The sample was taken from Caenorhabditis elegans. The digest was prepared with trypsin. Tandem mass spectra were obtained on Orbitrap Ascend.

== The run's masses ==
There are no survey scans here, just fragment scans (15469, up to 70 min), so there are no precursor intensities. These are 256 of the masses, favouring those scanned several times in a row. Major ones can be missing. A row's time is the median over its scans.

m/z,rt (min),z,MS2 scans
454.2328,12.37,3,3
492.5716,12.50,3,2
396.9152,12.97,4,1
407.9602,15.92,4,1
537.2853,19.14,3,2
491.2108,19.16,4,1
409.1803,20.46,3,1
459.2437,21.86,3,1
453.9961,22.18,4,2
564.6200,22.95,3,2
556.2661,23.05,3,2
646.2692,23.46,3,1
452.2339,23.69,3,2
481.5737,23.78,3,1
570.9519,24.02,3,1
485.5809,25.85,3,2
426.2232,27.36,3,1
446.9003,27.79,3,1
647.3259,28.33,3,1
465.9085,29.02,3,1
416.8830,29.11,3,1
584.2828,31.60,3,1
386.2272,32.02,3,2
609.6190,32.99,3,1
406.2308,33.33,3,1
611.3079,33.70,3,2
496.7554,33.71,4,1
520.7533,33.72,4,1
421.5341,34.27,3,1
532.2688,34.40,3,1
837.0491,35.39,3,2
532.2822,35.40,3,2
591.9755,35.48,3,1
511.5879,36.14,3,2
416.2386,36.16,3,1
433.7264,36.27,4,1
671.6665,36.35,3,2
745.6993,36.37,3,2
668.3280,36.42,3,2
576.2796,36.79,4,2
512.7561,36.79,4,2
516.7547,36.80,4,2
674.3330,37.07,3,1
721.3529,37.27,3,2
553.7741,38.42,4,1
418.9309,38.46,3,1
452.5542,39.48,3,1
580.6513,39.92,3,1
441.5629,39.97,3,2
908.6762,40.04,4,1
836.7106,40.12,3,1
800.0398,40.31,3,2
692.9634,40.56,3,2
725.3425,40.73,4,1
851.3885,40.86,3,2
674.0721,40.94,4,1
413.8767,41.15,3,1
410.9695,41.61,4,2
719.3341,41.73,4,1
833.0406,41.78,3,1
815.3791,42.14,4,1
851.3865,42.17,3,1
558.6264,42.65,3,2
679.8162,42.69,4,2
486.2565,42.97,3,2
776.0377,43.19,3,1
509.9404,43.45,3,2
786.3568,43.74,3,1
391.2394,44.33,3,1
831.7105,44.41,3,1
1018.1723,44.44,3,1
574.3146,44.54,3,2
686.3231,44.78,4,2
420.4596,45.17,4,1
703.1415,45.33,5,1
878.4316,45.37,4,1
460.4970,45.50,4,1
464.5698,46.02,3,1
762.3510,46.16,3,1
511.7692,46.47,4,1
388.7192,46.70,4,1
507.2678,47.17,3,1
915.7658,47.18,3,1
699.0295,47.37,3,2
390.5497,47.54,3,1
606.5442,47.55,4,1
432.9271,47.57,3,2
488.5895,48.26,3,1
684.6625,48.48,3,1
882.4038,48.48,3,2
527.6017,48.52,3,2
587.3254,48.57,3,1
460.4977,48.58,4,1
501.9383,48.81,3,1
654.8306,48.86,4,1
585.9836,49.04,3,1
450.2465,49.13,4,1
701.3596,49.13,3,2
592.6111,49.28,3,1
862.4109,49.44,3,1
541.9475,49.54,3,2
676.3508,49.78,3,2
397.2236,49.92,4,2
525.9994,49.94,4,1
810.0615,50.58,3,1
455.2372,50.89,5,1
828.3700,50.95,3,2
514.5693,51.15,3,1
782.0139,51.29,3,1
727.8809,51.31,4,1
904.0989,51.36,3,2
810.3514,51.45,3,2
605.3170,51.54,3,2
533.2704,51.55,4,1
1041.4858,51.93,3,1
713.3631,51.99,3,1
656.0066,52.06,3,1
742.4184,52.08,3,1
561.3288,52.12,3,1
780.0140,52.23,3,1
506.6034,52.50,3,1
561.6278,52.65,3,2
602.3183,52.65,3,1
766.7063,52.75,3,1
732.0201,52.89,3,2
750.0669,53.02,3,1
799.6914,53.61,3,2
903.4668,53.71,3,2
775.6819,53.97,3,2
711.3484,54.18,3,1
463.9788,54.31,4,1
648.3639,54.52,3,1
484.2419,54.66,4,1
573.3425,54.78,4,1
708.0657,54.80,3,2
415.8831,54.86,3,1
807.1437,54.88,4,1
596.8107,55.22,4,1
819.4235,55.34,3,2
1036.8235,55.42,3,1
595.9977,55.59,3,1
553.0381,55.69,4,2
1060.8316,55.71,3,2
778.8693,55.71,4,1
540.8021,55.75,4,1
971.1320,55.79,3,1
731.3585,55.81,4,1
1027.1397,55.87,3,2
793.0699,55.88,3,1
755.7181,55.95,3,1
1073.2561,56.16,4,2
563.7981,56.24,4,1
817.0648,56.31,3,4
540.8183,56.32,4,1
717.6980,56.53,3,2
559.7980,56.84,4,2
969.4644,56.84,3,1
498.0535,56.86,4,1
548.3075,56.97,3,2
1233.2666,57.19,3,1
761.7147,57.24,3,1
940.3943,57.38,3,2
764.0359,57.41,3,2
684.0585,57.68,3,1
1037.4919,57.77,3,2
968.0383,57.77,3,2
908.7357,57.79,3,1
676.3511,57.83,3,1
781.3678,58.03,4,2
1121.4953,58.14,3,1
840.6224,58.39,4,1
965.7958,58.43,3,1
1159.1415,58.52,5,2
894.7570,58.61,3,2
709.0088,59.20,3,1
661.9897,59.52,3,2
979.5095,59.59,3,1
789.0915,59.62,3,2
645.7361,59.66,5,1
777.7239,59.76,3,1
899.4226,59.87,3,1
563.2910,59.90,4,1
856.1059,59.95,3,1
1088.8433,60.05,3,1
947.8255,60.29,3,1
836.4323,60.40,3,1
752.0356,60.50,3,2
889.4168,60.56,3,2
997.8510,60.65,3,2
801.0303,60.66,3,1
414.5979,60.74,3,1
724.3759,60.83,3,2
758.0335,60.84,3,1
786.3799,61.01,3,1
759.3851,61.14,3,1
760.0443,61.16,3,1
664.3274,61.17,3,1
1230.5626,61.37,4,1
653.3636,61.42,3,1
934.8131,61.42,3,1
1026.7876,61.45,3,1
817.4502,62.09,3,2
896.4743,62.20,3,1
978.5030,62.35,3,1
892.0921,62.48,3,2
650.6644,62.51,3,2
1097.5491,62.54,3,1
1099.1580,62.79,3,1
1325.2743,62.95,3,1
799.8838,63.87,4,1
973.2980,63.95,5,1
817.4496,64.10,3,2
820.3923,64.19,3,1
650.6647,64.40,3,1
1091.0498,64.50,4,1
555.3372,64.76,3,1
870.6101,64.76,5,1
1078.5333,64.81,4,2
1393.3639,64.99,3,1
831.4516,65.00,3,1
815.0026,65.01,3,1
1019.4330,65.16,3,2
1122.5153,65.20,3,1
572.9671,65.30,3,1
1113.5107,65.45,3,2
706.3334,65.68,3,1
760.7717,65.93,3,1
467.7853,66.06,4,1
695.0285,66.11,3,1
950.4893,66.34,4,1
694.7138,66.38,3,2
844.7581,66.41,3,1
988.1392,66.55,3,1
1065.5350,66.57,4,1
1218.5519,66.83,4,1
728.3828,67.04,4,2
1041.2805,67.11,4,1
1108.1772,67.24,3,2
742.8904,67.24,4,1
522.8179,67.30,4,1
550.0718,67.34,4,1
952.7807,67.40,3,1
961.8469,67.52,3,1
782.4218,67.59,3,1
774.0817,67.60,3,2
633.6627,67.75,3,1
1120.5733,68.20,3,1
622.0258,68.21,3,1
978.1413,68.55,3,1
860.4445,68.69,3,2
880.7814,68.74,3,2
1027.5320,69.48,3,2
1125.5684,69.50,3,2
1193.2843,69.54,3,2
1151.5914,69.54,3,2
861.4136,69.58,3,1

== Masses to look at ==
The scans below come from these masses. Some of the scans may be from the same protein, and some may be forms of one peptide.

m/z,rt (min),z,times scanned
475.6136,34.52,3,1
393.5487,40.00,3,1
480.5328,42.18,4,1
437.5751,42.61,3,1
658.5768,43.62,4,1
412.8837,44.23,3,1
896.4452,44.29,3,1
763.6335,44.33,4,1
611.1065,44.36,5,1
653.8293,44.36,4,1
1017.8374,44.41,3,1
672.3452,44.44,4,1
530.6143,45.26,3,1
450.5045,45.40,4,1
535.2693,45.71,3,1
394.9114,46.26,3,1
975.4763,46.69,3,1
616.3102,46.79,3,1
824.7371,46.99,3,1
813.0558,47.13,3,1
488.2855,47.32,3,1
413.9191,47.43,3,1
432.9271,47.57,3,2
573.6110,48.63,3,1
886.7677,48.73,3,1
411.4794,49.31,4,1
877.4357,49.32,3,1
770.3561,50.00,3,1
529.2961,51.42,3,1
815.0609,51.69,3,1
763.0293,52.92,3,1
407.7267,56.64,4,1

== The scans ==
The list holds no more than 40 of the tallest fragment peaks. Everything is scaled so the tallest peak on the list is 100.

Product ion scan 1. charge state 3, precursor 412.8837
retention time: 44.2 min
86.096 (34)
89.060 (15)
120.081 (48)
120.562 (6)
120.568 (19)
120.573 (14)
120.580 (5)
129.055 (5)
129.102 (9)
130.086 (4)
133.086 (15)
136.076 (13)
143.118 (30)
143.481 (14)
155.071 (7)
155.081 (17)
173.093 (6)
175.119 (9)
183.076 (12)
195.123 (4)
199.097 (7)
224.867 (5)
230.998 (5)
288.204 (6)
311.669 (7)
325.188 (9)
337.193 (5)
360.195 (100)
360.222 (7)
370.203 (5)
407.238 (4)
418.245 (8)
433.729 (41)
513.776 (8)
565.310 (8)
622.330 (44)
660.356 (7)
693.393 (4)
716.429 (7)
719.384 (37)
Peptide: EAGLFPGFK(+58.01)GR
Estimated confidence: 0.75
Ion assignments: L/I immonium = 86.10, F immonium = 120.08, internal-PG = 155.08, a2 = 173.09, y1 = 175.12, b2-H2O = 183.08, y5²⁺ = 311.67, y6²⁺ = 360.20, y3 = 418.25, y7²⁺ = 433.73, y4 = 565.31, y5 = 622.33, y6 = 719.38

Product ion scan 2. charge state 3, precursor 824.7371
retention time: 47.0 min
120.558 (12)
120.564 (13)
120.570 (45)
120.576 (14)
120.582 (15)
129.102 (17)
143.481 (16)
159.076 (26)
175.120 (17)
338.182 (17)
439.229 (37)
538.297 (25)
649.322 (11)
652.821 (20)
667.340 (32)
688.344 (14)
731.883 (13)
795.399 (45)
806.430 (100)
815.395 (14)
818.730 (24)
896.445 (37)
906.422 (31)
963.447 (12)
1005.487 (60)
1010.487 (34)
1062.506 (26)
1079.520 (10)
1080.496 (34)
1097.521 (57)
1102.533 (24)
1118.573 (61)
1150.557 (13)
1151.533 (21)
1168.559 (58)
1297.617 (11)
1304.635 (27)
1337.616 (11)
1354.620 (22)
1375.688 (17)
Peptide: KYELDQEVIE(+57.02)ASNTQEVTYR
Estimated confidence: 0.90
Ion assignments: internal-AS = 159.08, y1 = 175.12, y2 = 338.18, y3 = 439.23, y4 = 538.30, b5 = 649.32, b10²⁺ = 652.82, y5 = 667.34, b11²⁺ = 688.34, y6 = 795.40, p-H2O³⁺ = 818.73, y7 = 896.45, b7 = 906.42, b8 = 1005.49, y8 = 1010.49, y9-H2O = 1079.52, y9-NH3 = 1080.50, y9 = 1097.52, b9 = 1118.57, y10-H2O = 1150.56, y10-NH3 = 1151.53, y10 = 1168.56, b10 = 1304.64, y11 = 1354.62

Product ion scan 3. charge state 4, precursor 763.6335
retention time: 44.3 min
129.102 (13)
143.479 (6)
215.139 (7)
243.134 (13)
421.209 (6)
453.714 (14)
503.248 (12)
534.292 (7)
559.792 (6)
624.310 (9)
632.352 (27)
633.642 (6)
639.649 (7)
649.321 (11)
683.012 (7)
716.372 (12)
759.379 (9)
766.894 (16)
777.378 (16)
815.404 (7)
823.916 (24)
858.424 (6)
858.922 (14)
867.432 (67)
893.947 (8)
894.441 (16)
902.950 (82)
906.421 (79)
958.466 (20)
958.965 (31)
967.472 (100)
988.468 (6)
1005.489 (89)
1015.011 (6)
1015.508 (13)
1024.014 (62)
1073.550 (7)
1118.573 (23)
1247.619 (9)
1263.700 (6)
Compared with scan 2, this peptide measures about 579.32 Da heavier. Shared peaks include that scan's b5, b7, b8 and b9.
Peptide: KYELDQEVIEASNTQEVTYRHQATAK
Estimated confidence: 0.90
Ion assignments: y1-H2O = 129.10, internal-EL-CO = 215.14, internal-EL = 243.13, b3 = 421.21, b7²⁺ = 453.71, b8²⁺ = 503.25, b4 = 534.29, b9²⁺ = 559.79, b10²⁺ = 624.31, b5 = 649.32, y18³⁺ = 683.01, y12²⁺ = 716.37, p-NH3⁴⁺ = 759.38, y13²⁺ = 766.89, b6 = 777.38, y14-NH3²⁺ = 815.40, y14²⁺ = 823.92, y15-H2O²⁺ = 858.42, y15-NH3²⁺ = 858.92, y15²⁺ = 867.43, y16-H2O²⁺ = 893.95, y16-NH3²⁺ = 894.44, y16²⁺ = 902.95, b7 = 906.42, y17-H2O²⁺ = 958.47, y17-NH3²⁺ = 958.97, y17²⁺ = 967.47, b8-NH3 = 988.47, b8 = 1005.49, y18-H2O²⁺ = 1015.01, y18-NH3²⁺ = 1015.51, y18²⁺ = 1024.01, y19²⁺ = 1073.55, b9 = 1118.57, b10 = 1247.62

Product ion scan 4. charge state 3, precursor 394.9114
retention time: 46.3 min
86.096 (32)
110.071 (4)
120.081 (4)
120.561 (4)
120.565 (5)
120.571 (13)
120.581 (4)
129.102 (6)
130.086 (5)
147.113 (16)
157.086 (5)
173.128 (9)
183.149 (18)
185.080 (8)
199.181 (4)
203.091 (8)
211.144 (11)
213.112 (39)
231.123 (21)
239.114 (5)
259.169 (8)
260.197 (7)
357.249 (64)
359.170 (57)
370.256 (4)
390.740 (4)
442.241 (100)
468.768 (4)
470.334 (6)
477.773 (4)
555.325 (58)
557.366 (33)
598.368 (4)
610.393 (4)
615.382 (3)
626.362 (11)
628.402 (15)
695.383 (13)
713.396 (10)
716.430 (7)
Peptide: RLGDLASIPIK
Estimated confidence: 0.99
Ion assignments: L/I immonium = 86.10, y1-H2O = 129.10, y1-NH3 = 130.09, y1 = 147.11, internal-IP-CO = 183.15, internal-IP = 211.14, b4-NH3²⁺ = 213.11, y2 = 260.20, y3 = 357.25, b4 = 442.24, y4 = 470.33, b5 = 555.33, y5 = 557.37, a6 = 598.37, y6-H2O = 610.39, b6 = 626.36, y6 = 628.40, b7-H2O = 695.38, b7 = 713.40

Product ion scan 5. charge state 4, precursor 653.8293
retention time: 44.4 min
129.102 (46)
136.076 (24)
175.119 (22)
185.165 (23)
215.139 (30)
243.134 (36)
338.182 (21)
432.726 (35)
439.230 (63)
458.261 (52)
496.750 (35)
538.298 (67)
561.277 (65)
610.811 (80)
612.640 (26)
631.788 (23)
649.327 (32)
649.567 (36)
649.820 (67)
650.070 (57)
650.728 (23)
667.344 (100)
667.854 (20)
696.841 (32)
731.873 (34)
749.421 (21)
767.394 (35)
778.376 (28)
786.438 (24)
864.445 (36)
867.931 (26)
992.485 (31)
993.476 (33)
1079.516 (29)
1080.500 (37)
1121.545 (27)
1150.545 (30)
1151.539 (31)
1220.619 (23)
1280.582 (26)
Against scan 2, this peptide measures about 140.10 Da heavier. Shared peaks include that scan's y1, y2, y3, y4 and y5.
Peptide: SKKYELDQEVIEASNT(-18.01)QEVTYR
Estimated confidence: 0.65
Competing matches: SKKYELDQEVIEASNTQE(-18.01)VTYR 0.20
The fragments leave the site open.
Ion assignments (first sequence): Y immonium = 136.08, y1 = 175.12, internal-EL-CO = 215.14, internal-EL = 243.13, y2 = 338.18, b7²⁺ = 432.73, y3 = 439.23, y4 = 538.30, b9²⁺ = 561.28, b10²⁺ = 610.81, y11-NH3²⁺ = 631.79, b17³⁺ = 649.33, p-NH3⁴⁺ = 649.57, p-NH3⁴⁺+i = 649.82, p-NH3⁴⁺+2i = 650.07, y5 = 667.34, y12²⁺ = 696.84, b12²⁺ = 731.87, b6 = 749.42, b13²⁺ = 767.39, y6-NH3 = 778.38, b7 = 864.45, b15²⁺ = 867.93, y9 = 1079.52, b9 = 1121.55, y10 = 1150.55, y10+i = 1151.54, b10 = 1220.62

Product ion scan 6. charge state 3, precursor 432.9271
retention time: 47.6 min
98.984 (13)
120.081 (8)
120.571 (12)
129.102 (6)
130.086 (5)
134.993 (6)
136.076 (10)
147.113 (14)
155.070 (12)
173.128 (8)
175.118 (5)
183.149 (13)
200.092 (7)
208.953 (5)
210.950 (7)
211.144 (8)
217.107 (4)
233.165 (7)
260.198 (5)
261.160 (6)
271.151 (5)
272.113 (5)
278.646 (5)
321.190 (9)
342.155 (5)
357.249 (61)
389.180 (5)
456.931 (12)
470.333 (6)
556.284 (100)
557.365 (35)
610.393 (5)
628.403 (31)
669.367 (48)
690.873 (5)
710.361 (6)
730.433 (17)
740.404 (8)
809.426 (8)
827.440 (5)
Against scan 4, the neutral mass is about 114.05 Da heavier. Shared peaks include that scan's y1, y2, y3, y4, y5 and y6. Moved by the same mass: that scan's b4 to 556.28 (b5 here), b5 to 669.37 (b6 here), b6 to 740.40 (b7 here), b7 to 827.44 (b8 here).
Peptide: (+57.02)-GRLGDLASIPIK
Estimated confidence: 0.65
Ion assignments: y1-H2O = 129.10, y1-NH3 = 130.09, y1 = 147.11, internal-IP-CO = 183.15, internal-IP = 211.14, y2 = 260.20, b2 = 271.15, b5²⁺ = 278.65, y3 = 357.25, y4 = 470.33, b5 = 556.28, y5 = 557.37, y6-H2O = 610.39, y6 = 628.40, b6 = 669.37, b7 = 740.40, b8-H2O = 809.43, b8 = 827.44

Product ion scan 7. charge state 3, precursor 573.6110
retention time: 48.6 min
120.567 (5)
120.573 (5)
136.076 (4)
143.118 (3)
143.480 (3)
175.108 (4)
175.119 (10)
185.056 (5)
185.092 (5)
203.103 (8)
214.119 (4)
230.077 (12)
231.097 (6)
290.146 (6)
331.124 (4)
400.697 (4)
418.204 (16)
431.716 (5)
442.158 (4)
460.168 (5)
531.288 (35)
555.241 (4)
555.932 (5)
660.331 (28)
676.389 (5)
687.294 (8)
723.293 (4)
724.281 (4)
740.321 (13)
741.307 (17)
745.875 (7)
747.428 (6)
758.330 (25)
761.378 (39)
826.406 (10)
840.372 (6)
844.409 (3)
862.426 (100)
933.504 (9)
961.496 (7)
Peptide: DNTELNAVTTELQDR
Estimated confidence: 0.99
Ion assignments: internal-TT-CO = 175.11, y1 = 175.12, internal-TT-H2O = 185.09, internal-TT = 203.10, b2 = 230.08, internal-TE = 231.10, y2 = 290.15, b3 = 331.12, y3 = 418.20, y7²⁺ = 431.72, b4-H2O = 442.16, b4 = 460.17, y4 = 531.29, b5-H2O = 555.24, y5 = 660.33, b6 = 687.29, b7-H2O = 740.32, b7-NH3 = 741.31, b7 = 758.33, y6 = 761.38, b8-NH3 = 840.37, y7-H2O = 844.41, y7 = 862.43, y8 = 961.50

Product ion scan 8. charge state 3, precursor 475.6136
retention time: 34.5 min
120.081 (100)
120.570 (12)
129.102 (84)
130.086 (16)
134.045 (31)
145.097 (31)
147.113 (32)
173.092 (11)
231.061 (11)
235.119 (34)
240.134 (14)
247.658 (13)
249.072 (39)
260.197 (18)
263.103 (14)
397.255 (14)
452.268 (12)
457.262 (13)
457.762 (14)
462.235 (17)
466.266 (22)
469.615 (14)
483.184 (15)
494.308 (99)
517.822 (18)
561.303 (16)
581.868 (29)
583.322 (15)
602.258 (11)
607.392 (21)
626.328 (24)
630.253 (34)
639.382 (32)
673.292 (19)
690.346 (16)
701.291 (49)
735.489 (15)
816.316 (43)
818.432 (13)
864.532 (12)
Peptide: FDKAVEKLPHLK
Estimated confidence: 0.99
Ion assignments: F immonium = 120.08, y1-H2O = 129.10, y1-NH3 = 130.09, y1 = 147.11, internal-PH = 235.12, y4²⁺ = 247.66, y2 = 260.20, b2 = 263.10, y3 = 397.26, b8-H2O²⁺ = 457.26, b8-H2O²⁺+i = 457.76, b4 = 462.24, b8²⁺ = 466.27, p-H2O³⁺ = 469.62, y4 = 494.31, y9²⁺ = 517.82, b5 = 561.30, y10²⁺ = 581.87, b10²⁺ = 583.32, y5 = 607.39, y11²⁺ = 639.38, b6 = 690.35, y6 = 735.49, y7 = 864.53

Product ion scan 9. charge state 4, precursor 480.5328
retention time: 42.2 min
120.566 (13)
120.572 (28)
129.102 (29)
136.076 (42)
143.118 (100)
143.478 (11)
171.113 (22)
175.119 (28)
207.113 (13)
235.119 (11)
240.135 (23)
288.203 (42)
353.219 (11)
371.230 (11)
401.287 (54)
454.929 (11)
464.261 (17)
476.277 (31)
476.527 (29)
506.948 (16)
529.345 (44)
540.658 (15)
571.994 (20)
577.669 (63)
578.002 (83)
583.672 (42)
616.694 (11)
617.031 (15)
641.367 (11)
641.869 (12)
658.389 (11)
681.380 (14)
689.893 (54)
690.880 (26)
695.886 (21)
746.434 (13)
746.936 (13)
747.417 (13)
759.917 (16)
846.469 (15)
Peptide: AVEKLPHLK(+57.02)STEQLLR
Estimated confidence: 0.40
Competing matches: AVEKLPH(+57.02)LKSTEQLLR 0.30
The fragments leave the site open.
Ion assignments (first sequence): a2 = 143.12, b2 = 171.11, y1 = 175.12, internal-PH = 235.12, y2 = 288.20, internal-EKL-H2O = 353.22, internal-EKL = 371.23, y3 = 401.29, b12³⁺ = 464.26, p-NH3⁴⁺ = 476.28, p-NH3⁴⁺+i = 476.53, b13³⁺ = 506.95, y4 = 529.35, y13³⁺ = 540.66, y14³⁺ = 583.67, y15³⁺ = 616.69, y15³⁺+i = 617.03, y10²⁺ = 641.37, y10²⁺+i = 641.87, y5 = 658.39, y11-NH3²⁺ = 681.38, y11²⁺ = 689.89, b12²⁺ = 695.89, y12²⁺ = 746.43, y12²⁺+i = 746.94, b13²⁺ = 759.92, y7 = 846.47

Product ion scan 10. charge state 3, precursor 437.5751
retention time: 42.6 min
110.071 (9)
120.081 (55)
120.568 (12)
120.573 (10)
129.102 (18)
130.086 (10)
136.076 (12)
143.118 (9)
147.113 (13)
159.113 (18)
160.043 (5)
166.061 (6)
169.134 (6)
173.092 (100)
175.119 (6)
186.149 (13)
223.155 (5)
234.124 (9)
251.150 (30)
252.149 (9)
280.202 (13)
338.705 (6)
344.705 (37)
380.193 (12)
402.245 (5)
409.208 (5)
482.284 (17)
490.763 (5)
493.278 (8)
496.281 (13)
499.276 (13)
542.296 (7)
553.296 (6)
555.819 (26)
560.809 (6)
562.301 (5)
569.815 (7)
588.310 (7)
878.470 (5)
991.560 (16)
Peptide: LHELKEAGLFPG
Estimated confidence: 0.99
Ion assignments: H immonium = 110.07, F immonium = 120.08, y2 = 173.09, a2 = 223.16, b2 = 251.15, b3 = 380.19, b4 = 493.28, b9²⁺ = 496.28, b10-H2O²⁺ = 560.81, b10²⁺ = 569.82, b8 = 878.47, b9 = 991.56

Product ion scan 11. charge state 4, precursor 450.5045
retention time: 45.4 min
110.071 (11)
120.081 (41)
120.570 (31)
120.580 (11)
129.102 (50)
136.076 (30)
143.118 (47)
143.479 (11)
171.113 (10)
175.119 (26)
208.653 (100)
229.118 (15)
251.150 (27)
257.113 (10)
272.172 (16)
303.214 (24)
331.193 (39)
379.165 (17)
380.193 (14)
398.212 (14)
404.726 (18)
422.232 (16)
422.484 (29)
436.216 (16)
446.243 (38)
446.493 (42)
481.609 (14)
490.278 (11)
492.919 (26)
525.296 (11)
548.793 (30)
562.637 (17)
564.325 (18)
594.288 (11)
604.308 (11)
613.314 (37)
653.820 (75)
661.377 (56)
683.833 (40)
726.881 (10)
Compared with scan 10, the neutral mass is about 488.29 Da heavier. Recurring here: that scan's b2 and b3. Shifted by that mass: that scan's y2 to 661.38 (y6 here).
Peptide: LHELKEAGLFPGFKGR
Estimated confidence: 0.99
Ion assignments: H immonium = 110.07, F immonium = 120.08, y1 = 175.12, b2 = 251.15, y6²⁺ = 331.19, b3 = 380.19, y7²⁺ = 404.73, y15⁴⁺ = 422.23, y15⁴⁺+i = 422.48, p-NH3⁴⁺ = 446.24, p-NH3⁴⁺+i = 446.49, y4-NH3 = 490.28, y10²⁺ = 525.30, y15³⁺ = 562.64, y5 = 564.33, y6 = 661.38

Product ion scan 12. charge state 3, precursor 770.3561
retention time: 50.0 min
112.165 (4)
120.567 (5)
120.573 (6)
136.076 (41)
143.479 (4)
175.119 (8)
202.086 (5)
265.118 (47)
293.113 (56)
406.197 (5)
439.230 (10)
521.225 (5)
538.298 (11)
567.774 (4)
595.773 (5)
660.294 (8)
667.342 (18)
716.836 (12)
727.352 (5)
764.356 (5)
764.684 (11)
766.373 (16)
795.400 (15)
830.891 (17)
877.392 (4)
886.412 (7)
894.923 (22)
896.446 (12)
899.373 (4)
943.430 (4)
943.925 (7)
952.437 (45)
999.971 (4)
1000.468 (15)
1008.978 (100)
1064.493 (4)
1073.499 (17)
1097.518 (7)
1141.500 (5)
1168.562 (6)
Against scan 2, the neutral mass is about 163.14 Da lighter. Recurring here: scan 2's y1, y3, y4, y5, y6, y7, y9 and y10. Moved by the same mass: scan 2's b10 to 1141.50 (b9 here).
Peptide: YELDQEVIEASNTQEVTYR and a sodium ion in place of a proton (+21.982 Da), position not fixed by the fragments
Estimated confidence: 0.90
Ion assignments: Y immonium = 136.08, y1 = 175.12, a2 = 265.12, b2 = 293.11, b3 = 406.20, y3 = 439.23, b4 = 521.23, y4 = 538.30, y11²⁺ = 660.29, y5 = 667.34, y12²⁺ = 716.84, p-H2O³⁺ = 764.36, p-NH3³⁺ = 764.68, y13²⁺ = 766.37, y6 = 795.40, y14²⁺ = 830.89, b7 = 877.39, y15-NH3²⁺ = 886.41, y15²⁺ = 894.92, y7 = 896.45, y16-H2O²⁺ = 943.43, y16-NH3²⁺ = 943.93, y16²⁺ = 952.44, y17-H2O²⁺ = 999.97, y17-NH3²⁺ = 1000.47, y17²⁺ = 1008.98, y18-H2O²⁺ = 1064.49, y18²⁺ = 1073.50, y9 = 1097.52, b9 = 1141.50, y10 = 1168.56

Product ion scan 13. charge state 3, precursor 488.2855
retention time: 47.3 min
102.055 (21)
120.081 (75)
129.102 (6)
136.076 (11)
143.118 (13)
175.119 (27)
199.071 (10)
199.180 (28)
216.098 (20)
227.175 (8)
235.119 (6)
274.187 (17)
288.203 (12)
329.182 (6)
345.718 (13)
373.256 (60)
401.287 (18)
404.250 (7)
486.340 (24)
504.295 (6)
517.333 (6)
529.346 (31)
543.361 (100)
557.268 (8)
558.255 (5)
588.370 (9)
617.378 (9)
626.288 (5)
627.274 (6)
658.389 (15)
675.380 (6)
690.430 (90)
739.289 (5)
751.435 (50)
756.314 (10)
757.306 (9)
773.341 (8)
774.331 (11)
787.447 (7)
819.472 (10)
Peptide: LPHLK(+27.99)STEQLLR
Estimated confidence: 0.75
Competing matches: LPHLKS(+27.99)TEQLLR 0.05
The fragments leave the site open.
Ion assignments (first sequence): E immonium = 102.06, y1 = 175.12, y2 = 288.20, y3 = 401.29, y4 = 529.35, b5 = 617.38, y5 = 658.39, y11²⁺ = 675.38, b7-H2O = 787.45

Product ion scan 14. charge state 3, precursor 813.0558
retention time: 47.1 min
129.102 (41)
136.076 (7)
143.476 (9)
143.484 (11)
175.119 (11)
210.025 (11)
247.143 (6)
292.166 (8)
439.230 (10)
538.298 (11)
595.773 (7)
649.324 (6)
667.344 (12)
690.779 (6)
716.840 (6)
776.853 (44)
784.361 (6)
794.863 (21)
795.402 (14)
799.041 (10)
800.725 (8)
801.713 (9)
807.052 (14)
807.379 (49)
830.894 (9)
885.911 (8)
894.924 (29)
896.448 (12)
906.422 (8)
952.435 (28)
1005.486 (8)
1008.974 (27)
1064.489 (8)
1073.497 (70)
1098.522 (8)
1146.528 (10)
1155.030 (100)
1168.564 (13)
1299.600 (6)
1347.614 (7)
Compared with scan 2, this peptide measures about 35.04 Da lighter. Recurring here: that scan's b8, y1, y3, y4, y5, y6, y7 and y10.
Peptide: KYELDQEVIEASNTQEVTYR plus a sodium ion in place of a proton (+21.982 Da), site not determined
Estimated confidence: 0.90
Ion assignments: Y immonium = 136.08, y1 = 175.12, b2 = 292.17, y3 = 439.23, y4 = 538.30, b5 = 649.32, y5 = 667.34, y12²⁺ = 716.84, y6 = 795.40, p-H2O³⁺ = 807.05, p-NH3³⁺ = 807.38, y14²⁺ = 830.89, b15²⁺ = 885.91, y15²⁺ = 894.92, y7 = 896.45, b7 = 906.42, y16²⁺ = 952.44, b8 = 1005.49, y17²⁺ = 1008.97, y18-H2O²⁺ = 1064.49, y18²⁺ = 1073.50, y19-NH3²⁺ = 1146.53, y19²⁺ = 1155.03, y10 = 1168.56

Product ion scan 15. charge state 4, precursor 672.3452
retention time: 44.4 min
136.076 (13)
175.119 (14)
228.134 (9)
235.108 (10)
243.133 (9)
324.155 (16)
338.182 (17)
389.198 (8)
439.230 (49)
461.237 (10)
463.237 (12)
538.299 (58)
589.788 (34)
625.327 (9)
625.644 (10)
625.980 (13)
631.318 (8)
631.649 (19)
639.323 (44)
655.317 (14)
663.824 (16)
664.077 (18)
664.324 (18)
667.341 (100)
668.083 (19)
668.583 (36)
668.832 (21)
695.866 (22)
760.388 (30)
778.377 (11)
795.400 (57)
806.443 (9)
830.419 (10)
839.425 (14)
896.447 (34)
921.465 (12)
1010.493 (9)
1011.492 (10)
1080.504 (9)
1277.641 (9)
Peptide: SK(+28.03)K(+28.03)YELDQEVIEASNTQEVTYR
Estimated confidence: 0.30
Ion assignments: Y immonium = 136.08, y1 = 175.12, internal-EL = 243.13, y2 = 338.18, y6-H2O²⁺ = 389.20, y3 = 439.23, y4 = 538.30, y5 = 667.34, p-NH3⁴⁺ = 668.08, y6-NH3 = 778.38, y6 = 795.40, y7 = 896.45, y8 = 1010.49, y8+i = 1011.49, y9-NH3 = 1080.50

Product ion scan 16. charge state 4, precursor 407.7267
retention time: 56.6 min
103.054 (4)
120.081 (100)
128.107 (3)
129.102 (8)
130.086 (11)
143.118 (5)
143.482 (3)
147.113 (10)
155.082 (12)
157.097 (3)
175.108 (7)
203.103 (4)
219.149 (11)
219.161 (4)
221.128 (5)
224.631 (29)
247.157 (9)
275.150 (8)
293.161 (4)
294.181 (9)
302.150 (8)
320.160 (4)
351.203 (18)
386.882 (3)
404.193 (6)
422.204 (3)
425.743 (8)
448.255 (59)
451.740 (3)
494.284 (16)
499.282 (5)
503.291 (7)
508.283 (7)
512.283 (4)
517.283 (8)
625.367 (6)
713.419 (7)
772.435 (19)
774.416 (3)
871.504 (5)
Peptide: not identified

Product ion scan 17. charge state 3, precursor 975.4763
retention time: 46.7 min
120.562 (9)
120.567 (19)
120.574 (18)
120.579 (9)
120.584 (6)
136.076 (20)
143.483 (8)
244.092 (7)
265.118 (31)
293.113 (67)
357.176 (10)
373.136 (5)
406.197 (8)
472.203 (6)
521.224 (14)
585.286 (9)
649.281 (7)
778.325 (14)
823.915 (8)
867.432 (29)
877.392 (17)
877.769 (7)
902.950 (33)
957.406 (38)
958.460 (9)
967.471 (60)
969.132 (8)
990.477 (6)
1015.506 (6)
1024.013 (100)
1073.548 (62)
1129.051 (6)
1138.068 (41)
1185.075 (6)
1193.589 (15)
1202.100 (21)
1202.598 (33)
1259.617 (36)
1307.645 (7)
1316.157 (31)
Peptide: YELDQEVIEASNTQEVTYRHQATAK selected as M+1
Estimated confidence: 0.90
Ion assignments: Y immonium = 136.08, internal-DQ = 244.09, a2 = 265.12, b2 = 293.11, internal-LDQ = 357.18, internal-DQE = 373.14, b3 = 406.20, internal-DQEV = 472.20, b4 = 521.22, internal-YRHQ = 585.29, b5 = 649.28, b6 = 778.33, y14²⁺ = 823.92, y15²⁺ = 867.43, b7 = 877.39, y23³⁺ = 877.77, y16²⁺ = 902.95, y17-H2O²⁺ = 958.46, y17²⁺ = 967.47, p-H2O³⁺ = 969.13, b8 = 990.48, y18-NH3²⁺ = 1015.51, y18²⁺ = 1024.01, y19²⁺ = 1073.55, y20²⁺ = 1138.07, y21-NH3²⁺ = 1193.59, y21²⁺ = 1202.10, y21²⁺+i = 1202.60, y22²⁺ = 1259.62, y23-NH3²⁺ = 1307.65, y23²⁺ = 1316.16

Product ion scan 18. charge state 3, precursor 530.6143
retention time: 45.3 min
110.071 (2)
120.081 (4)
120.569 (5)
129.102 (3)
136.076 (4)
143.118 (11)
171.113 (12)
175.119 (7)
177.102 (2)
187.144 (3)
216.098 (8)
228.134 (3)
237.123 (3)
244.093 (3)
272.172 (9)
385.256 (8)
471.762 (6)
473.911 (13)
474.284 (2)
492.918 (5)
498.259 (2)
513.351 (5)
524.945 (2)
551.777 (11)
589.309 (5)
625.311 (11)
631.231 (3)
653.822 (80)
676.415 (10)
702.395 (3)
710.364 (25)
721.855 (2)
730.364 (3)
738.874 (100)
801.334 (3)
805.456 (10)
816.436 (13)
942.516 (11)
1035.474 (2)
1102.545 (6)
Peptide: IGIGFC(+57.02)HEYKLPR
Estimated confidence: 0.99
Ion assignments: H immonium = 110.07, F immonium = 120.08, Y immonium = 136.08, a2 = 143.12, b2 = 171.11, y1 = 175.12, internal-GIG = 228.13, y2 = 272.17, y3 = 385.26, y7²⁺ = 471.76, y11³⁺ = 473.91, y12³⁺ = 492.92, y4 = 513.35, y8²⁺ = 551.78, y9²⁺ = 625.31, y10²⁺ = 653.82, y5 = 676.42, y11²⁺ = 710.36, y12-NH3²⁺ = 730.36, y12²⁺ = 738.87, y6 = 805.46, y7 = 942.52, y8 = 1102.55

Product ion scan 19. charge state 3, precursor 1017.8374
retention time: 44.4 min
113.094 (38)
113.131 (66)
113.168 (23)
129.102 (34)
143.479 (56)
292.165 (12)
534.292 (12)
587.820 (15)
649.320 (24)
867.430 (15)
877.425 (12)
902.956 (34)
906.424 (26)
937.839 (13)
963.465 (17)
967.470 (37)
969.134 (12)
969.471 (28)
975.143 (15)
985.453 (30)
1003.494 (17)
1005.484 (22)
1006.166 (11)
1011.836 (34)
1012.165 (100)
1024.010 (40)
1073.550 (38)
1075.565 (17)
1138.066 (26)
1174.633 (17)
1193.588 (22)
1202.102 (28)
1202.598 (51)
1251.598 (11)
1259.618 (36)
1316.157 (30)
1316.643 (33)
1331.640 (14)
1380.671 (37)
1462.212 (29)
The same neutral mass as scan 3, in a different charge state and at about the same time. The peaks in common include scan 3's b5, b7, b8, y15²⁺, y16²⁺, y17²⁺, y18²⁺ and y19²⁺.
Peptide: KYELDQEVIEASNTQEVTYRHQATAK
Estimated confidence: 0.99
Ion assignments: y1-H2O = 129.10, b2 = 292.17, b4 = 534.29, y10²⁺ = 587.82, b5 = 649.32, y15²⁺ = 867.43, y16²⁺ = 902.96, b7 = 906.42, y17²⁺ = 967.47, y25³⁺ = 975.14, b8 = 1005.48, p-H2O³⁺ = 1011.84, p-NH3³⁺ = 1012.17, y18²⁺ = 1024.01, y19²⁺ = 1073.55, y9 = 1075.57, y20²⁺ = 1138.07, y10 = 1174.63, y21-NH3²⁺ = 1193.59, y21²⁺ = 1202.10, y21²⁺+i = 1202.60, y22²⁺ = 1259.62, y23²⁺ = 1316.16, b22²⁺ = 1331.64, y24²⁺ = 1380.67, y25²⁺ = 1462.21

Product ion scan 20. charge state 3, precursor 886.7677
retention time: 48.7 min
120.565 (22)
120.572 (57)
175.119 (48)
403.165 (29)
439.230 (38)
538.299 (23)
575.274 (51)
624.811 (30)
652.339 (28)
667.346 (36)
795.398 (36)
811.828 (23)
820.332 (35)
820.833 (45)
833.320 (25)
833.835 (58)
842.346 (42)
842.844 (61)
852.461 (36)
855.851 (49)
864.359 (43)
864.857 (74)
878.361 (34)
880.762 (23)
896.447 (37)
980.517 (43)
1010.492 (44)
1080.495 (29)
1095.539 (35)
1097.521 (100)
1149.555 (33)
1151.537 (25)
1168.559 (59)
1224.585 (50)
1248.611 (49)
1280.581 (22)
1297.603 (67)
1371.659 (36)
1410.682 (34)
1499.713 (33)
Peptide: SKK(+27.99)YELDQEVIEASNTQEVTYR
Estimated confidence: 0.35
Competing matches: SK(+27.99)KYELDQEVIEASNTQEVTYR 0.35; S(+27.99)KKYELDQEVIEASNTQEVTYR 0.10; (+27.99)-SKKYELDQEVIEASNTQEVTYR 0.05
The fragments leave the site open.
Ion assignments (first sequence): y1 = 175.12, y3 = 439.23, y4 = 538.30, b9²⁺ = 575.27, b10²⁺ = 624.81, y5 = 667.35, y6 = 795.40, p-H2O³⁺ = 880.76, y7 = 896.45, y8 = 1010.49, y9-NH3 = 1080.50, y9 = 1097.52, b9 = 1149.56, y10-NH3 = 1151.54, y10 = 1168.56, b10 = 1248.61, y11-NH3 = 1280.58, y11 = 1297.60, y12 = 1410.68

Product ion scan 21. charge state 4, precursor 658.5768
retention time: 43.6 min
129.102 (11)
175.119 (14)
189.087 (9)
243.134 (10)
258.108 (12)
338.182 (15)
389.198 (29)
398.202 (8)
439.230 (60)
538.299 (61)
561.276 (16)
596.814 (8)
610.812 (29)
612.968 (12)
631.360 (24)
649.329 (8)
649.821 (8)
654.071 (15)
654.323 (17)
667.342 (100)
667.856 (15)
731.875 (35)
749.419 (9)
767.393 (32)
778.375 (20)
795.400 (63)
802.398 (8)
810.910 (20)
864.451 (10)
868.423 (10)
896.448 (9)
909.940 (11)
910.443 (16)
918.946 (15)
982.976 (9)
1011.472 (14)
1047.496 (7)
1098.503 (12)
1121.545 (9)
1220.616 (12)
Compared with scan 2, this peptide measures about 159.09 Da heavier. Shared peaks include scan 2's y1, y2, y3, y4, y5, y6 and y7.
Peptide: SKKYELDQEVIEASN(+0.98)TQEVTYR
Estimated confidence: 0.98
Ion assignments: y1 = 175.12, internal-EL = 243.13, internal-QE = 258.11, y2 = 338.18, y6-H2O²⁺ = 389.20, y6²⁺ = 398.20, y3 = 439.23, y4 = 538.30, b9²⁺ = 561.28, b10²⁺ = 610.81, b16³⁺ = 612.97, y5-H2O = 649.33, p-H2O⁴⁺ = 654.07, p-NH3⁴⁺ = 654.32, y5 = 667.34, b12²⁺ = 731.88, b6 = 749.42, b13²⁺ = 767.39, y6-NH3 = 778.38, y6 = 795.40, b14-NH3²⁺ = 802.40, b14²⁺ = 810.91, b7 = 864.45, b15²⁺ = 868.42, y7 = 896.45, b16-H2O²⁺ = 909.94, b16-H2O²⁺+i = 910.44, b16²⁺ = 918.95, b17²⁺ = 982.98, y8 = 1011.47, b18²⁺ = 1047.50, y9 = 1098.50, b9 = 1121.55, b10 = 1220.62

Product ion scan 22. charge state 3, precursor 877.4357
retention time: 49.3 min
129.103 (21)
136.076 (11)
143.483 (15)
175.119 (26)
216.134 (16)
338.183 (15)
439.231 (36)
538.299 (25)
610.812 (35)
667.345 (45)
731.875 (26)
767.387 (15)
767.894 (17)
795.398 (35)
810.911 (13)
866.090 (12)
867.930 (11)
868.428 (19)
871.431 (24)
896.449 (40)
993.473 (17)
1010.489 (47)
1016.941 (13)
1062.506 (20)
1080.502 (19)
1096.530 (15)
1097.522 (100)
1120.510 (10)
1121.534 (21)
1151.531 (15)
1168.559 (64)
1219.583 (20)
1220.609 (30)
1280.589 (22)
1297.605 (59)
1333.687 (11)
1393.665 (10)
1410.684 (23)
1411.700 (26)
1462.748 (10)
Compared with scan 21, this peptide measures about 0.99 Da lighter. The peaks in common include scan 21's b14²⁺, y1, y2, y3, y4, y5, y6 and y7. Moved by the same mass, divided by the ion's charge: that scan's b15²⁺ to 867.93, y8 to 1010.49, y9 to 1097.52.
Peptide: SKKYELDQEVIEASNTQEVTYR
Estimated confidence: 0.99
Ion assignments: Y immonium = 136.08, y1 = 175.12, b2 = 216.13, y2 = 338.18, y3 = 439.23, y4 = 538.30, b10²⁺ = 610.81, y5 = 667.35, b12²⁺ = 731.88, b13²⁺ = 767.39, b13²⁺+i = 767.89, y6 = 795.40, b14²⁺ = 810.91, b15²⁺ = 867.93, b15²⁺+i = 868.43, p-H2O³⁺ = 871.43, y7 = 896.45, y8-NH3 = 993.47, y8 = 1010.49, y18²⁺ = 1062.51, y9-NH3 = 1080.50, b19²⁺ = 1096.53, y9 = 1097.52, b9 = 1121.53, y10-NH3 = 1151.53, y10 = 1168.56, b21-H2O²⁺ = 1219.58, b10 = 1220.61, y11-NH3 = 1280.59, y11 = 1297.61, b11 = 1333.69, y12-NH3 = 1393.67, y12 = 1410.68, b12 = 1462.75

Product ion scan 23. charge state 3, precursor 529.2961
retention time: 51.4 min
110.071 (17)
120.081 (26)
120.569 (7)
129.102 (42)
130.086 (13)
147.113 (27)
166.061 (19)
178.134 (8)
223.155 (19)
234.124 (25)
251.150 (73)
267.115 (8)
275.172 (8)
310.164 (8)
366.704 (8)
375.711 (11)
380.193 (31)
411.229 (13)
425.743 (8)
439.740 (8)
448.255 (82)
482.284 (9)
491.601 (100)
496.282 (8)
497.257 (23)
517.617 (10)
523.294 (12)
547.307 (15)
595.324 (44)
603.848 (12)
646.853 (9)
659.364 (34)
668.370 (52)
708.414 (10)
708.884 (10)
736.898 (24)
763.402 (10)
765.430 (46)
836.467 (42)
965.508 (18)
Relative to scan 11, the neutral mass is about 213.12 Da lighter. The peaks in common include that scan's b2 and b3. Shifted by that mass, divided by the ion's charge: scan 11's y6 to 448.26 (y4 here), y15³⁺ to 491.60 (y13³⁺ here).
Peptide: LHELKEAGLFPGFK
Estimated confidence: 0.99
Ion assignments: H immonium = 110.07, F immonium = 120.08, y1-H2O = 129.10, y1-NH3 = 130.09, y1 = 147.11, a2 = 223.16, b2 = 251.15, b6-H2O²⁺ = 366.70, b6²⁺ = 375.71, b3 = 380.19, b7²⁺ = 411.23, b8²⁺ = 439.74, y4 = 448.26, y13³⁺ = 491.60, b9²⁺ = 496.28, p-H2O³⁺ = 523.29, y10²⁺ = 547.31, y5 = 595.32, y11²⁺ = 603.85, b12²⁺ = 646.85, y12-H2O²⁺ = 659.36, y12²⁺ = 668.37, y6 = 708.41, y13²⁺ = 736.90, y7 = 765.43, y8 = 836.47, y9 = 965.51

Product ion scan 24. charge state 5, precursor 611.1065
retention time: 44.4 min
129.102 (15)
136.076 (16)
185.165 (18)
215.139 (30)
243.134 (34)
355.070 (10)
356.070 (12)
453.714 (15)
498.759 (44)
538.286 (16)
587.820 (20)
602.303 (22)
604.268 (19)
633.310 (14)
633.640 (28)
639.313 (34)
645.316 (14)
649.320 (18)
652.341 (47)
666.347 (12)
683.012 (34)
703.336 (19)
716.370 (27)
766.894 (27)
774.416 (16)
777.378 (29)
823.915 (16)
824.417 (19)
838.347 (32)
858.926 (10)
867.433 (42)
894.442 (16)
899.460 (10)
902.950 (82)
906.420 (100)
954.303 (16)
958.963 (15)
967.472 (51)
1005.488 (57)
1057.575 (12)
The same neutral mass as scan 19, at another charge and at about the same time. The peaks in common include scan 19's b5, b7, b8, y10²⁺, y15²⁺, y16²⁺ and y17²⁺.
Peptide: KYELDQEVIEASNTQEVTYRHQATAK
Estimated confidence: 0.99
Ion assignments: y1-H2O = 129.10, Y immonium = 136.08, internal-EL-CO = 215.14, internal-EL = 243.13, b7²⁺ = 453.71, y9²⁺ = 538.29, y10²⁺ = 587.82, y16³⁺ = 602.30, y17³⁺ = 645.32, b5 = 649.32, y11²⁺ = 652.34, y18³⁺ = 683.01, y12²⁺ = 716.37, y13²⁺ = 766.89, b6 = 777.38, y14²⁺ = 823.92, y14²⁺+i = 824.42, y15-NH3²⁺ = 858.93, y15²⁺ = 867.43, y16-NH3²⁺ = 894.44, y16²⁺ = 902.95, b7 = 906.42, y17-NH3²⁺ = 958.96, y17²⁺ = 967.47, b8 = 1005.49

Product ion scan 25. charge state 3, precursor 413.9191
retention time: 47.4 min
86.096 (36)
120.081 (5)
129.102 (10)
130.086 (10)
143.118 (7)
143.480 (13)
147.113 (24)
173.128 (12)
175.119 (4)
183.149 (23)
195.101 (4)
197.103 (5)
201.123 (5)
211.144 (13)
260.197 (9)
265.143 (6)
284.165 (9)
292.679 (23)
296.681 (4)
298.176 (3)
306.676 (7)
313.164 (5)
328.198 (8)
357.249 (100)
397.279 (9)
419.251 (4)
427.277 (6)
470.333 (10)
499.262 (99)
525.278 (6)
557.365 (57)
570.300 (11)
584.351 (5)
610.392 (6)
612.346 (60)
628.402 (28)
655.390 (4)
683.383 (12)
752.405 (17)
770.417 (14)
Relative to scan 4, this peptide measures about 57.02 Da heavier. Shared peaks include that scan's y1, y2, y3, y4, y5 and y6. Shifted by that mass: that scan's b4 to 499.26 (b5 here), b5 to 612.35 (b6 here), b6 to 683.38 (b7 here), b7 to 770.42 (b8 here).
Peptide: GRLGDLASIPIK
Estimated confidence: 0.99
Ion assignments: L/I immonium = 86.10, y1-H2O = 129.10, y1-NH3 = 130.09, y1 = 147.11, internal-SI-CO = 173.13, internal-IP-CO = 183.15, b2-NH3 = 197.10, internal-SI = 201.12, internal-IP = 211.14, y2 = 260.20, internal-SIP = 298.18, b6²⁺ = 306.68, y3 = 357.25, y4 = 470.33, b5 = 499.26, y5 = 557.37, a6 = 584.35, y6-H2O = 610.39, b6 = 612.35, y6 = 628.40, a7 = 655.39, b7 = 683.38, b8-H2O = 752.41, b8 = 770.42

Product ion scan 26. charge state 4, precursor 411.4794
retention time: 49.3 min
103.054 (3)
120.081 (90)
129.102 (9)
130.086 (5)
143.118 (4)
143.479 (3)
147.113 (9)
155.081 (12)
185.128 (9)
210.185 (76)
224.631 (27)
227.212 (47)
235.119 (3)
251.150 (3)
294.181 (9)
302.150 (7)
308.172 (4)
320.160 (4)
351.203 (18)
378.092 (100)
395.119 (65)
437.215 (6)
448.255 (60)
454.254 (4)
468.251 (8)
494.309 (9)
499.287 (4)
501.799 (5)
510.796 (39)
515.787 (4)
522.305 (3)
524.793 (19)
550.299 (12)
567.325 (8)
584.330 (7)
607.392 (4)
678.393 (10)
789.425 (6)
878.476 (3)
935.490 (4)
Relative to scan 23, the neutral mass is about 57.02 Da heavier. The peaks in common include scan 23's y1 and y4. Shifted by that mass, divided by the ion's charge: that scan's b2 to 308.17, b3 to 437.22, b8²⁺ to 468.25, b9²⁺ to 524.79.
Peptide: (+57.02)-LHELKEAGLFPGFK
Estimated confidence: 0.65
Competing matches: LH(+57.02)ELKEAGLFPGFK 0.05
The fragments leave the site open.
Ion assignments (first sequence): F immonium = 120.08, y1-H2O = 129.10, y1-NH3 = 130.09, a1 = 143.12, y1 = 147.11, internal-PG = 155.08, y4²⁺ = 224.63, y2 = 294.18, internal-FPG = 302.15, b2 = 308.17, y3 = 351.20, b3 = 437.22, y4 = 448.26, b8²⁺ = 468.25, b9-H2O²⁺ = 515.79, a4 = 522.31, b9²⁺ = 524.79, b4 = 550.30, b5 = 678.39, b6-H2O = 789.43, b7 = 878.48, b8 = 935.49

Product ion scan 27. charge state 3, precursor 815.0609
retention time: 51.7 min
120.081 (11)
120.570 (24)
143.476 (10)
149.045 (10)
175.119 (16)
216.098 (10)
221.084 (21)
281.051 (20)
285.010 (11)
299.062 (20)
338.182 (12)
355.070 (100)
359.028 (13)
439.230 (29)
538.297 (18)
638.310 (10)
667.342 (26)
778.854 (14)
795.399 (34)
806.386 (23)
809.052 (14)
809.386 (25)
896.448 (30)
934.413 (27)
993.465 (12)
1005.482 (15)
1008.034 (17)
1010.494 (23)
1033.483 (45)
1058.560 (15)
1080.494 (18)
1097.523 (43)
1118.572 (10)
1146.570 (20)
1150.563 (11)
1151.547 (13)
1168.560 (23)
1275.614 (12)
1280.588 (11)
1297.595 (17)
Compared with scan 2, this peptide measures about 29.03 Da lighter. Recurring here: scan 2's y3, y4, y5, y6, y7, y8, y9 and y10. Moved by the same mass, divided by the ion's charge: scan 2's b10 to 1275.61, b10²⁺ to 638.31.
Peptide: (+27.99)-KYELDQEVIEASNTQEVTYR
Estimated confidence: 0.70
Competing matches: K(+27.99)YELDQEVIEASNTQEVTYR 0.10
The fragments leave the site open.
Ion assignments (first sequence): y1 = 175.12, b3-H2O²⁺ = 216.10, y2 = 338.18, y3 = 439.23, y4 = 538.30, b10²⁺ = 638.31, y5 = 667.34, y6 = 795.40, p-H2O³⁺ = 809.05, p-NH3³⁺ = 809.39, y7 = 896.45, b7 = 934.41, y8-NH3 = 993.47, y8 = 1010.49, b8 = 1033.48, y9-NH3 = 1080.49, y9 = 1097.52, a9 = 1118.57, b9 = 1146.57, y10 = 1168.56, b10 = 1275.61, y11-NH3 = 1280.59, y11 = 1297.60

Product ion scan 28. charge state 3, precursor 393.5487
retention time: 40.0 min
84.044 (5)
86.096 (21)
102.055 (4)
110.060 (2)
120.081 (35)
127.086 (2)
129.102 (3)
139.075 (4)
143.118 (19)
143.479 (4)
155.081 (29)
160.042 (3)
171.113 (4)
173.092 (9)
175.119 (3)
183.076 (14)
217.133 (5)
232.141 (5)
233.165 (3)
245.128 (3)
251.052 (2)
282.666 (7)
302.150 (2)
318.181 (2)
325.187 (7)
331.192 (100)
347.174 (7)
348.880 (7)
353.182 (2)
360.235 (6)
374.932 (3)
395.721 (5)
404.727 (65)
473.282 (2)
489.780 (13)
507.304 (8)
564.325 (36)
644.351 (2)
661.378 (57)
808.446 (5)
Relative to scan 11, the neutral mass is about 620.36 Da lighter. Recurring here: that scan's y1, y5, y6, y6²⁺ and y7²⁺.
Peptide: EAGLFPGFKGR
Estimated confidence: 0.99
Ion assignments: E-H2O immonium = 84.04, L/I immonium = 86.10, a1 = 102.06, F immonium = 120.08, internal-PG-CO = 127.09, internal-GL-CO = 143.12, internal-PG = 155.08, internal-GL = 171.11, a2 = 173.09, y1 = 175.12, b2-H2O = 183.08, internal-FP-CO = 217.13, y2 = 232.14, internal-FP = 245.13, y5²⁺ = 282.67, internal-FPG = 302.15, internal-GLF = 318.18, y6²⁺ = 331.19, b4-H2O = 353.18, y3 = 360.24, y7²⁺ = 404.73, y9²⁺ = 489.78, y4 = 507.30, y5 = 564.33, y6-NH3 = 644.35, y6 = 661.38, y7 = 808.45

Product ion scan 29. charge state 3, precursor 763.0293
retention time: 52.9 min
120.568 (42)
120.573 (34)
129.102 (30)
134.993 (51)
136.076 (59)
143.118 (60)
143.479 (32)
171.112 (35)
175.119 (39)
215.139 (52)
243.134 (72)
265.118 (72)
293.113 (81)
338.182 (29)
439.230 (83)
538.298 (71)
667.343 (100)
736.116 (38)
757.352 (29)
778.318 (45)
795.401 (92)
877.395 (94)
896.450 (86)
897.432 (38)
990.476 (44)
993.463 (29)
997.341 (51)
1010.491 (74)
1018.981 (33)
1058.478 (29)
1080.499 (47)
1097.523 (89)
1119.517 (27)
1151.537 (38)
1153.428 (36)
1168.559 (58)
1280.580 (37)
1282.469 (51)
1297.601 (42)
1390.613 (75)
Relative to scan 12, this peptide measures about 21.98 Da lighter. Shared peaks include scan 12's y1, y3, y4, y5, y6, y7, y9 and y10. Moved by the same mass: scan 12's b9 to 1119.52.
Peptide: YELDQEVIEASNTQEVTYR
Estimated confidence: 0.99
Ion assignments: Y immonium = 136.08, y1 = 175.12, internal-EL-CO = 215.14, internal-EL = 243.13, a2 = 265.12, b2 = 293.11, y2 = 338.18, y3 = 439.23, y4 = 538.30, y5 = 667.34, p-NH3³⁺ = 757.35, b6 = 778.32, y6 = 795.40, b7 = 877.40, y7 = 896.45, b8 = 990.48, y8-NH3 = 993.46, y8 = 1010.49, y9-NH3 = 1080.50, y9 = 1097.52, b9 = 1119.52, y10-NH3 = 1151.54, y10 = 1168.56, y11-NH3 = 1280.58, y11 = 1297.60

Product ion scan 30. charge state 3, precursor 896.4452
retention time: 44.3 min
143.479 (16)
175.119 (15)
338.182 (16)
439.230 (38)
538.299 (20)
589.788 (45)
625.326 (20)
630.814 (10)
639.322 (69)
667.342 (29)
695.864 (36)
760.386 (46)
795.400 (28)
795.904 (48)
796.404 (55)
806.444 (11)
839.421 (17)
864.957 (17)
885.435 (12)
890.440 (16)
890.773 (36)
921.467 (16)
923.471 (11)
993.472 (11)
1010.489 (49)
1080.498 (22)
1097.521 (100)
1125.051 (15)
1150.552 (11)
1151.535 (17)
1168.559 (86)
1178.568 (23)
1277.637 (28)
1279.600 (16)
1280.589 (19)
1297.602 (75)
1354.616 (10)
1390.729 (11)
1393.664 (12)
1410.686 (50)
Peptide: (+57.02)-SKKYELDQEVIEASNTQEVTYR
Estimated confidence: 0.25
Competing matches: SKK(+57.02)YELDQEVIEASNTQEVTYR 0.20; SK(+57.02)KYELDQEVIEASNTQEVTYR 0.20
The fragments leave the site open.
Ion assignments (first sequence): y1 = 175.12, y2 = 338.18, y3 = 439.23, y4 = 538.30, b9²⁺ = 589.79, b10-NH3²⁺ = 630.81, b10²⁺ = 639.32, y5 = 667.34, b11²⁺ = 695.86, b12²⁺ = 760.39, y6 = 795.40, b13²⁺ = 795.90, b13²⁺+i = 796.40, b6 = 806.44, b14²⁺ = 839.42, p-H2O³⁺ = 890.44, p-NH3³⁺ = 890.77, b7 = 921.47, y8-NH3 = 993.47, y8 = 1010.49, y9-NH3 = 1080.50, y9 = 1097.52, b19²⁺ = 1125.05, y10-H2O = 1150.55, y10-NH3 = 1151.54, y10 = 1168.56, b9 = 1178.57, b10 = 1277.64, y11-H2O = 1279.60, y11 = 1297.60, b11 = 1390.73, y12-NH3 = 1393.66, y12 = 1410.69

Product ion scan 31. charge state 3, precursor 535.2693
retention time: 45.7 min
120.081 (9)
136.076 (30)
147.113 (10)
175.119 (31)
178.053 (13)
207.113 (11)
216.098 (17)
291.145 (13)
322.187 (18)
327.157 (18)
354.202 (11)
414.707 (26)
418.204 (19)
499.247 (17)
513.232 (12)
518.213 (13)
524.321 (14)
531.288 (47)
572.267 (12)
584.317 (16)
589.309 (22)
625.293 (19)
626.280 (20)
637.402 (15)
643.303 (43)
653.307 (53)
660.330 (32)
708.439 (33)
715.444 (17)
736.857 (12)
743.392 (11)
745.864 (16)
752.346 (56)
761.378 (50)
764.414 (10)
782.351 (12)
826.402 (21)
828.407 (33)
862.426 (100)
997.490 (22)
Relative to scan 7, this peptide measures about 115.03 Da lighter. Recurring here: scan 7's y1, y3, y4, y5, y6 and y7. Shifted by that mass: that scan's b3 to 216.10 (b2 here), b6 to 572.27 (b5 here), b7 to 643.30 (b6 here).
Peptide: NTELNAVTTELQDR
Estimated confidence: 0.99
Ion assignments: y1 = 175.12, b2 = 216.10, y3 = 418.20, y4 = 531.29, b5 = 572.27, b6-H2O = 625.29, b6-NH3 = 626.28, b6 = 643.30, y5 = 660.33, y13-NH3²⁺ = 736.86, y6 = 761.38, y7 = 862.43

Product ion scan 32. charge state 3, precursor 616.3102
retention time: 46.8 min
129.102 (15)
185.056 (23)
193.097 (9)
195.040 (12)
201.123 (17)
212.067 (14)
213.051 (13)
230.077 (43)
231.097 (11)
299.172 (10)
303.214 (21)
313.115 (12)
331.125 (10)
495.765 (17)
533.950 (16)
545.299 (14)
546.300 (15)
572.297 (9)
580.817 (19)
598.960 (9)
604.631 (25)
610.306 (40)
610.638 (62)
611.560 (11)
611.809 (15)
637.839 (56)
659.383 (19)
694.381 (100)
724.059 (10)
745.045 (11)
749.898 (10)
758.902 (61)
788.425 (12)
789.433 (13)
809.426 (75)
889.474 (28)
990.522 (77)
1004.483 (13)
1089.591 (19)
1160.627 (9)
Relative to scan 7, this peptide measures about 128.10 Da heavier. Recurring here: scan 7's b2 and b3. Moved by the same mass: scan 7's y1 to 303.21 (y2 here), y3 to 546.30 (y4 here), y4 to 659.38 (y5 here), y5 to 788.43 (y6 here), y6 to 889.47 (y7 here).
Peptide: DNTELNAVTTELQDRK
Estimated confidence: 0.99
Ion assignments: y1-H2O = 129.10, internal-VT = 201.12, b2-H2O = 212.07, b2-NH3 = 213.05, b2 = 230.08, internal-TE = 231.10, internal-LNA = 299.17, y2 = 303.21, b3-H2O = 313.12, b3 = 331.13, y8²⁺ = 495.77, y9²⁺ = 545.30, y4 = 546.30, y10²⁺ = 580.82, p-H2O³⁺ = 610.31, p-NH3³⁺ = 610.64, y11²⁺ = 637.84, y5 = 659.38, y12²⁺ = 694.38, y13-H2O²⁺ = 749.90, y13²⁺ = 758.90, y6 = 788.43, y14²⁺ = 809.43, y7 = 889.47, y8 = 990.52, y9 = 1089.59, y10 = 1160.63

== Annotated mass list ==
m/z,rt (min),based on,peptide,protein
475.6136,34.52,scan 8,FDKAVEKLPHLK,dpy-27
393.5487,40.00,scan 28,EAGLFPGFKGR,dpy-27
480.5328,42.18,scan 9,AVEKLPHLK(+57.02)STEQLLR (only a guess),"dpy-27, if the peptide is right"
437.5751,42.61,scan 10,LHELKEAGLFPG,dpy-27
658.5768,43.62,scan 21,SKKYELDQEVIEASN(+0.98)TQEVTYR,dpy-27
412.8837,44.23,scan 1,EAGLFPGFK(+58.01)GR (uncertain),"dpy-27, if the peptide is right"
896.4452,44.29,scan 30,(+57.02)-SKKYELDQEVIEASNTQEVTYR (only a guess),"dpy-27, if the peptide is right"
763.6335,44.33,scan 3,KYELDQEVIEASNTQEVTYRHQATAK,dpy-27
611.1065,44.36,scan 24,KYELDQEVIEASNTQEVTYRHQATAK,dpy-27
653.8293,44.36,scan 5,SKKYELDQEVIEASNT(-18.01)QEVTYR (site uncertain),dpy-27
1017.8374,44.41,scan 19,KYELDQEVIEASNTQEVTYRHQATAK,dpy-27
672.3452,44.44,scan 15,SK(+28.03)K(+28.03)YELDQEVIEASNTQEVTYR (only a guess),"dpy-27, if the peptide is right"
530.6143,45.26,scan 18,IGIGFC(+57.02)HEYKLPR,dpy-27
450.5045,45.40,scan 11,LHELKEAGLFPGFKGR,dpy-27
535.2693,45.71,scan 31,NTELNAVTTELQDR,dpy-27
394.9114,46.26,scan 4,RLGDLASIPIK,dpy-27
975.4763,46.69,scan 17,YELDQEVIEASNTQEVTYRHQATAK selected as M+1,dpy-27
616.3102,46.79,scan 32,DNTELNAVTTELQDRK,dpy-27
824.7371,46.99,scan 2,KYELDQEVIE(+57.02)ASNTQEVTYR,dpy-27
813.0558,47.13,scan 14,"KYELDQEVIEASNTQEVTYR and a sodium ion in place of a proton (+21.982 Da), position not fixed by the fragments",dpy-27
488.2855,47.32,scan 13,LPHLK(+27.99)STEQLLR (uncertain),"dpy-27, if the peptide is right"
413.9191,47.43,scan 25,GRLGDLASIPIK,dpy-27
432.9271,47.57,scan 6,(+57.02)-GRLGDLASIPIK (uncertain),"dpy-27, if the peptide is right"
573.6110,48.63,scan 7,DNTELNAVTTELQDR,dpy-27
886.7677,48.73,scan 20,SKK(+27.99)YELDQEVIEASNTQEVTYR (site uncertain),dpy-27
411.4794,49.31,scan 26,(+57.02)-LHELKEAGLFPGFK (uncertain),"dpy-27, if the peptide is right"
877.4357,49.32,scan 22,SKKYELDQEVIEASNTQEVTYR,dpy-27
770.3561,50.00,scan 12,YELDQEVIEASNTQEVTYR with a sodium ion in place of a proton (+21.982 Da) (unlocalised),dpy-27
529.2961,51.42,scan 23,LHELKEAGLFPGFK,dpy-27
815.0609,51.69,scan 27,(+27.99)-KYELDQEVIEASNTQEVTYR (uncertain),"dpy-27, if the peptide is right"
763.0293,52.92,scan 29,YELDQEVIEASNTQEVTYR,dpy-27
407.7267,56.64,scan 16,unassigned,-

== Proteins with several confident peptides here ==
- Scans 2, 3, 4, 5, 7, 8, 10, 11, 12, 14, 17, 18, 19, 20, 21, 22, 23, 24, 25, 28, 29, 31 and 32: 16 peptides of Chromosome condensation protein dpy-27 (dpy-27, P48996). These scans cover residues 546-561, 564-575, 583-636 and 662-674 of its 1469 residues. Scans 1, 6, 9, 13, 15, 26, 27 and 30 may belong here too.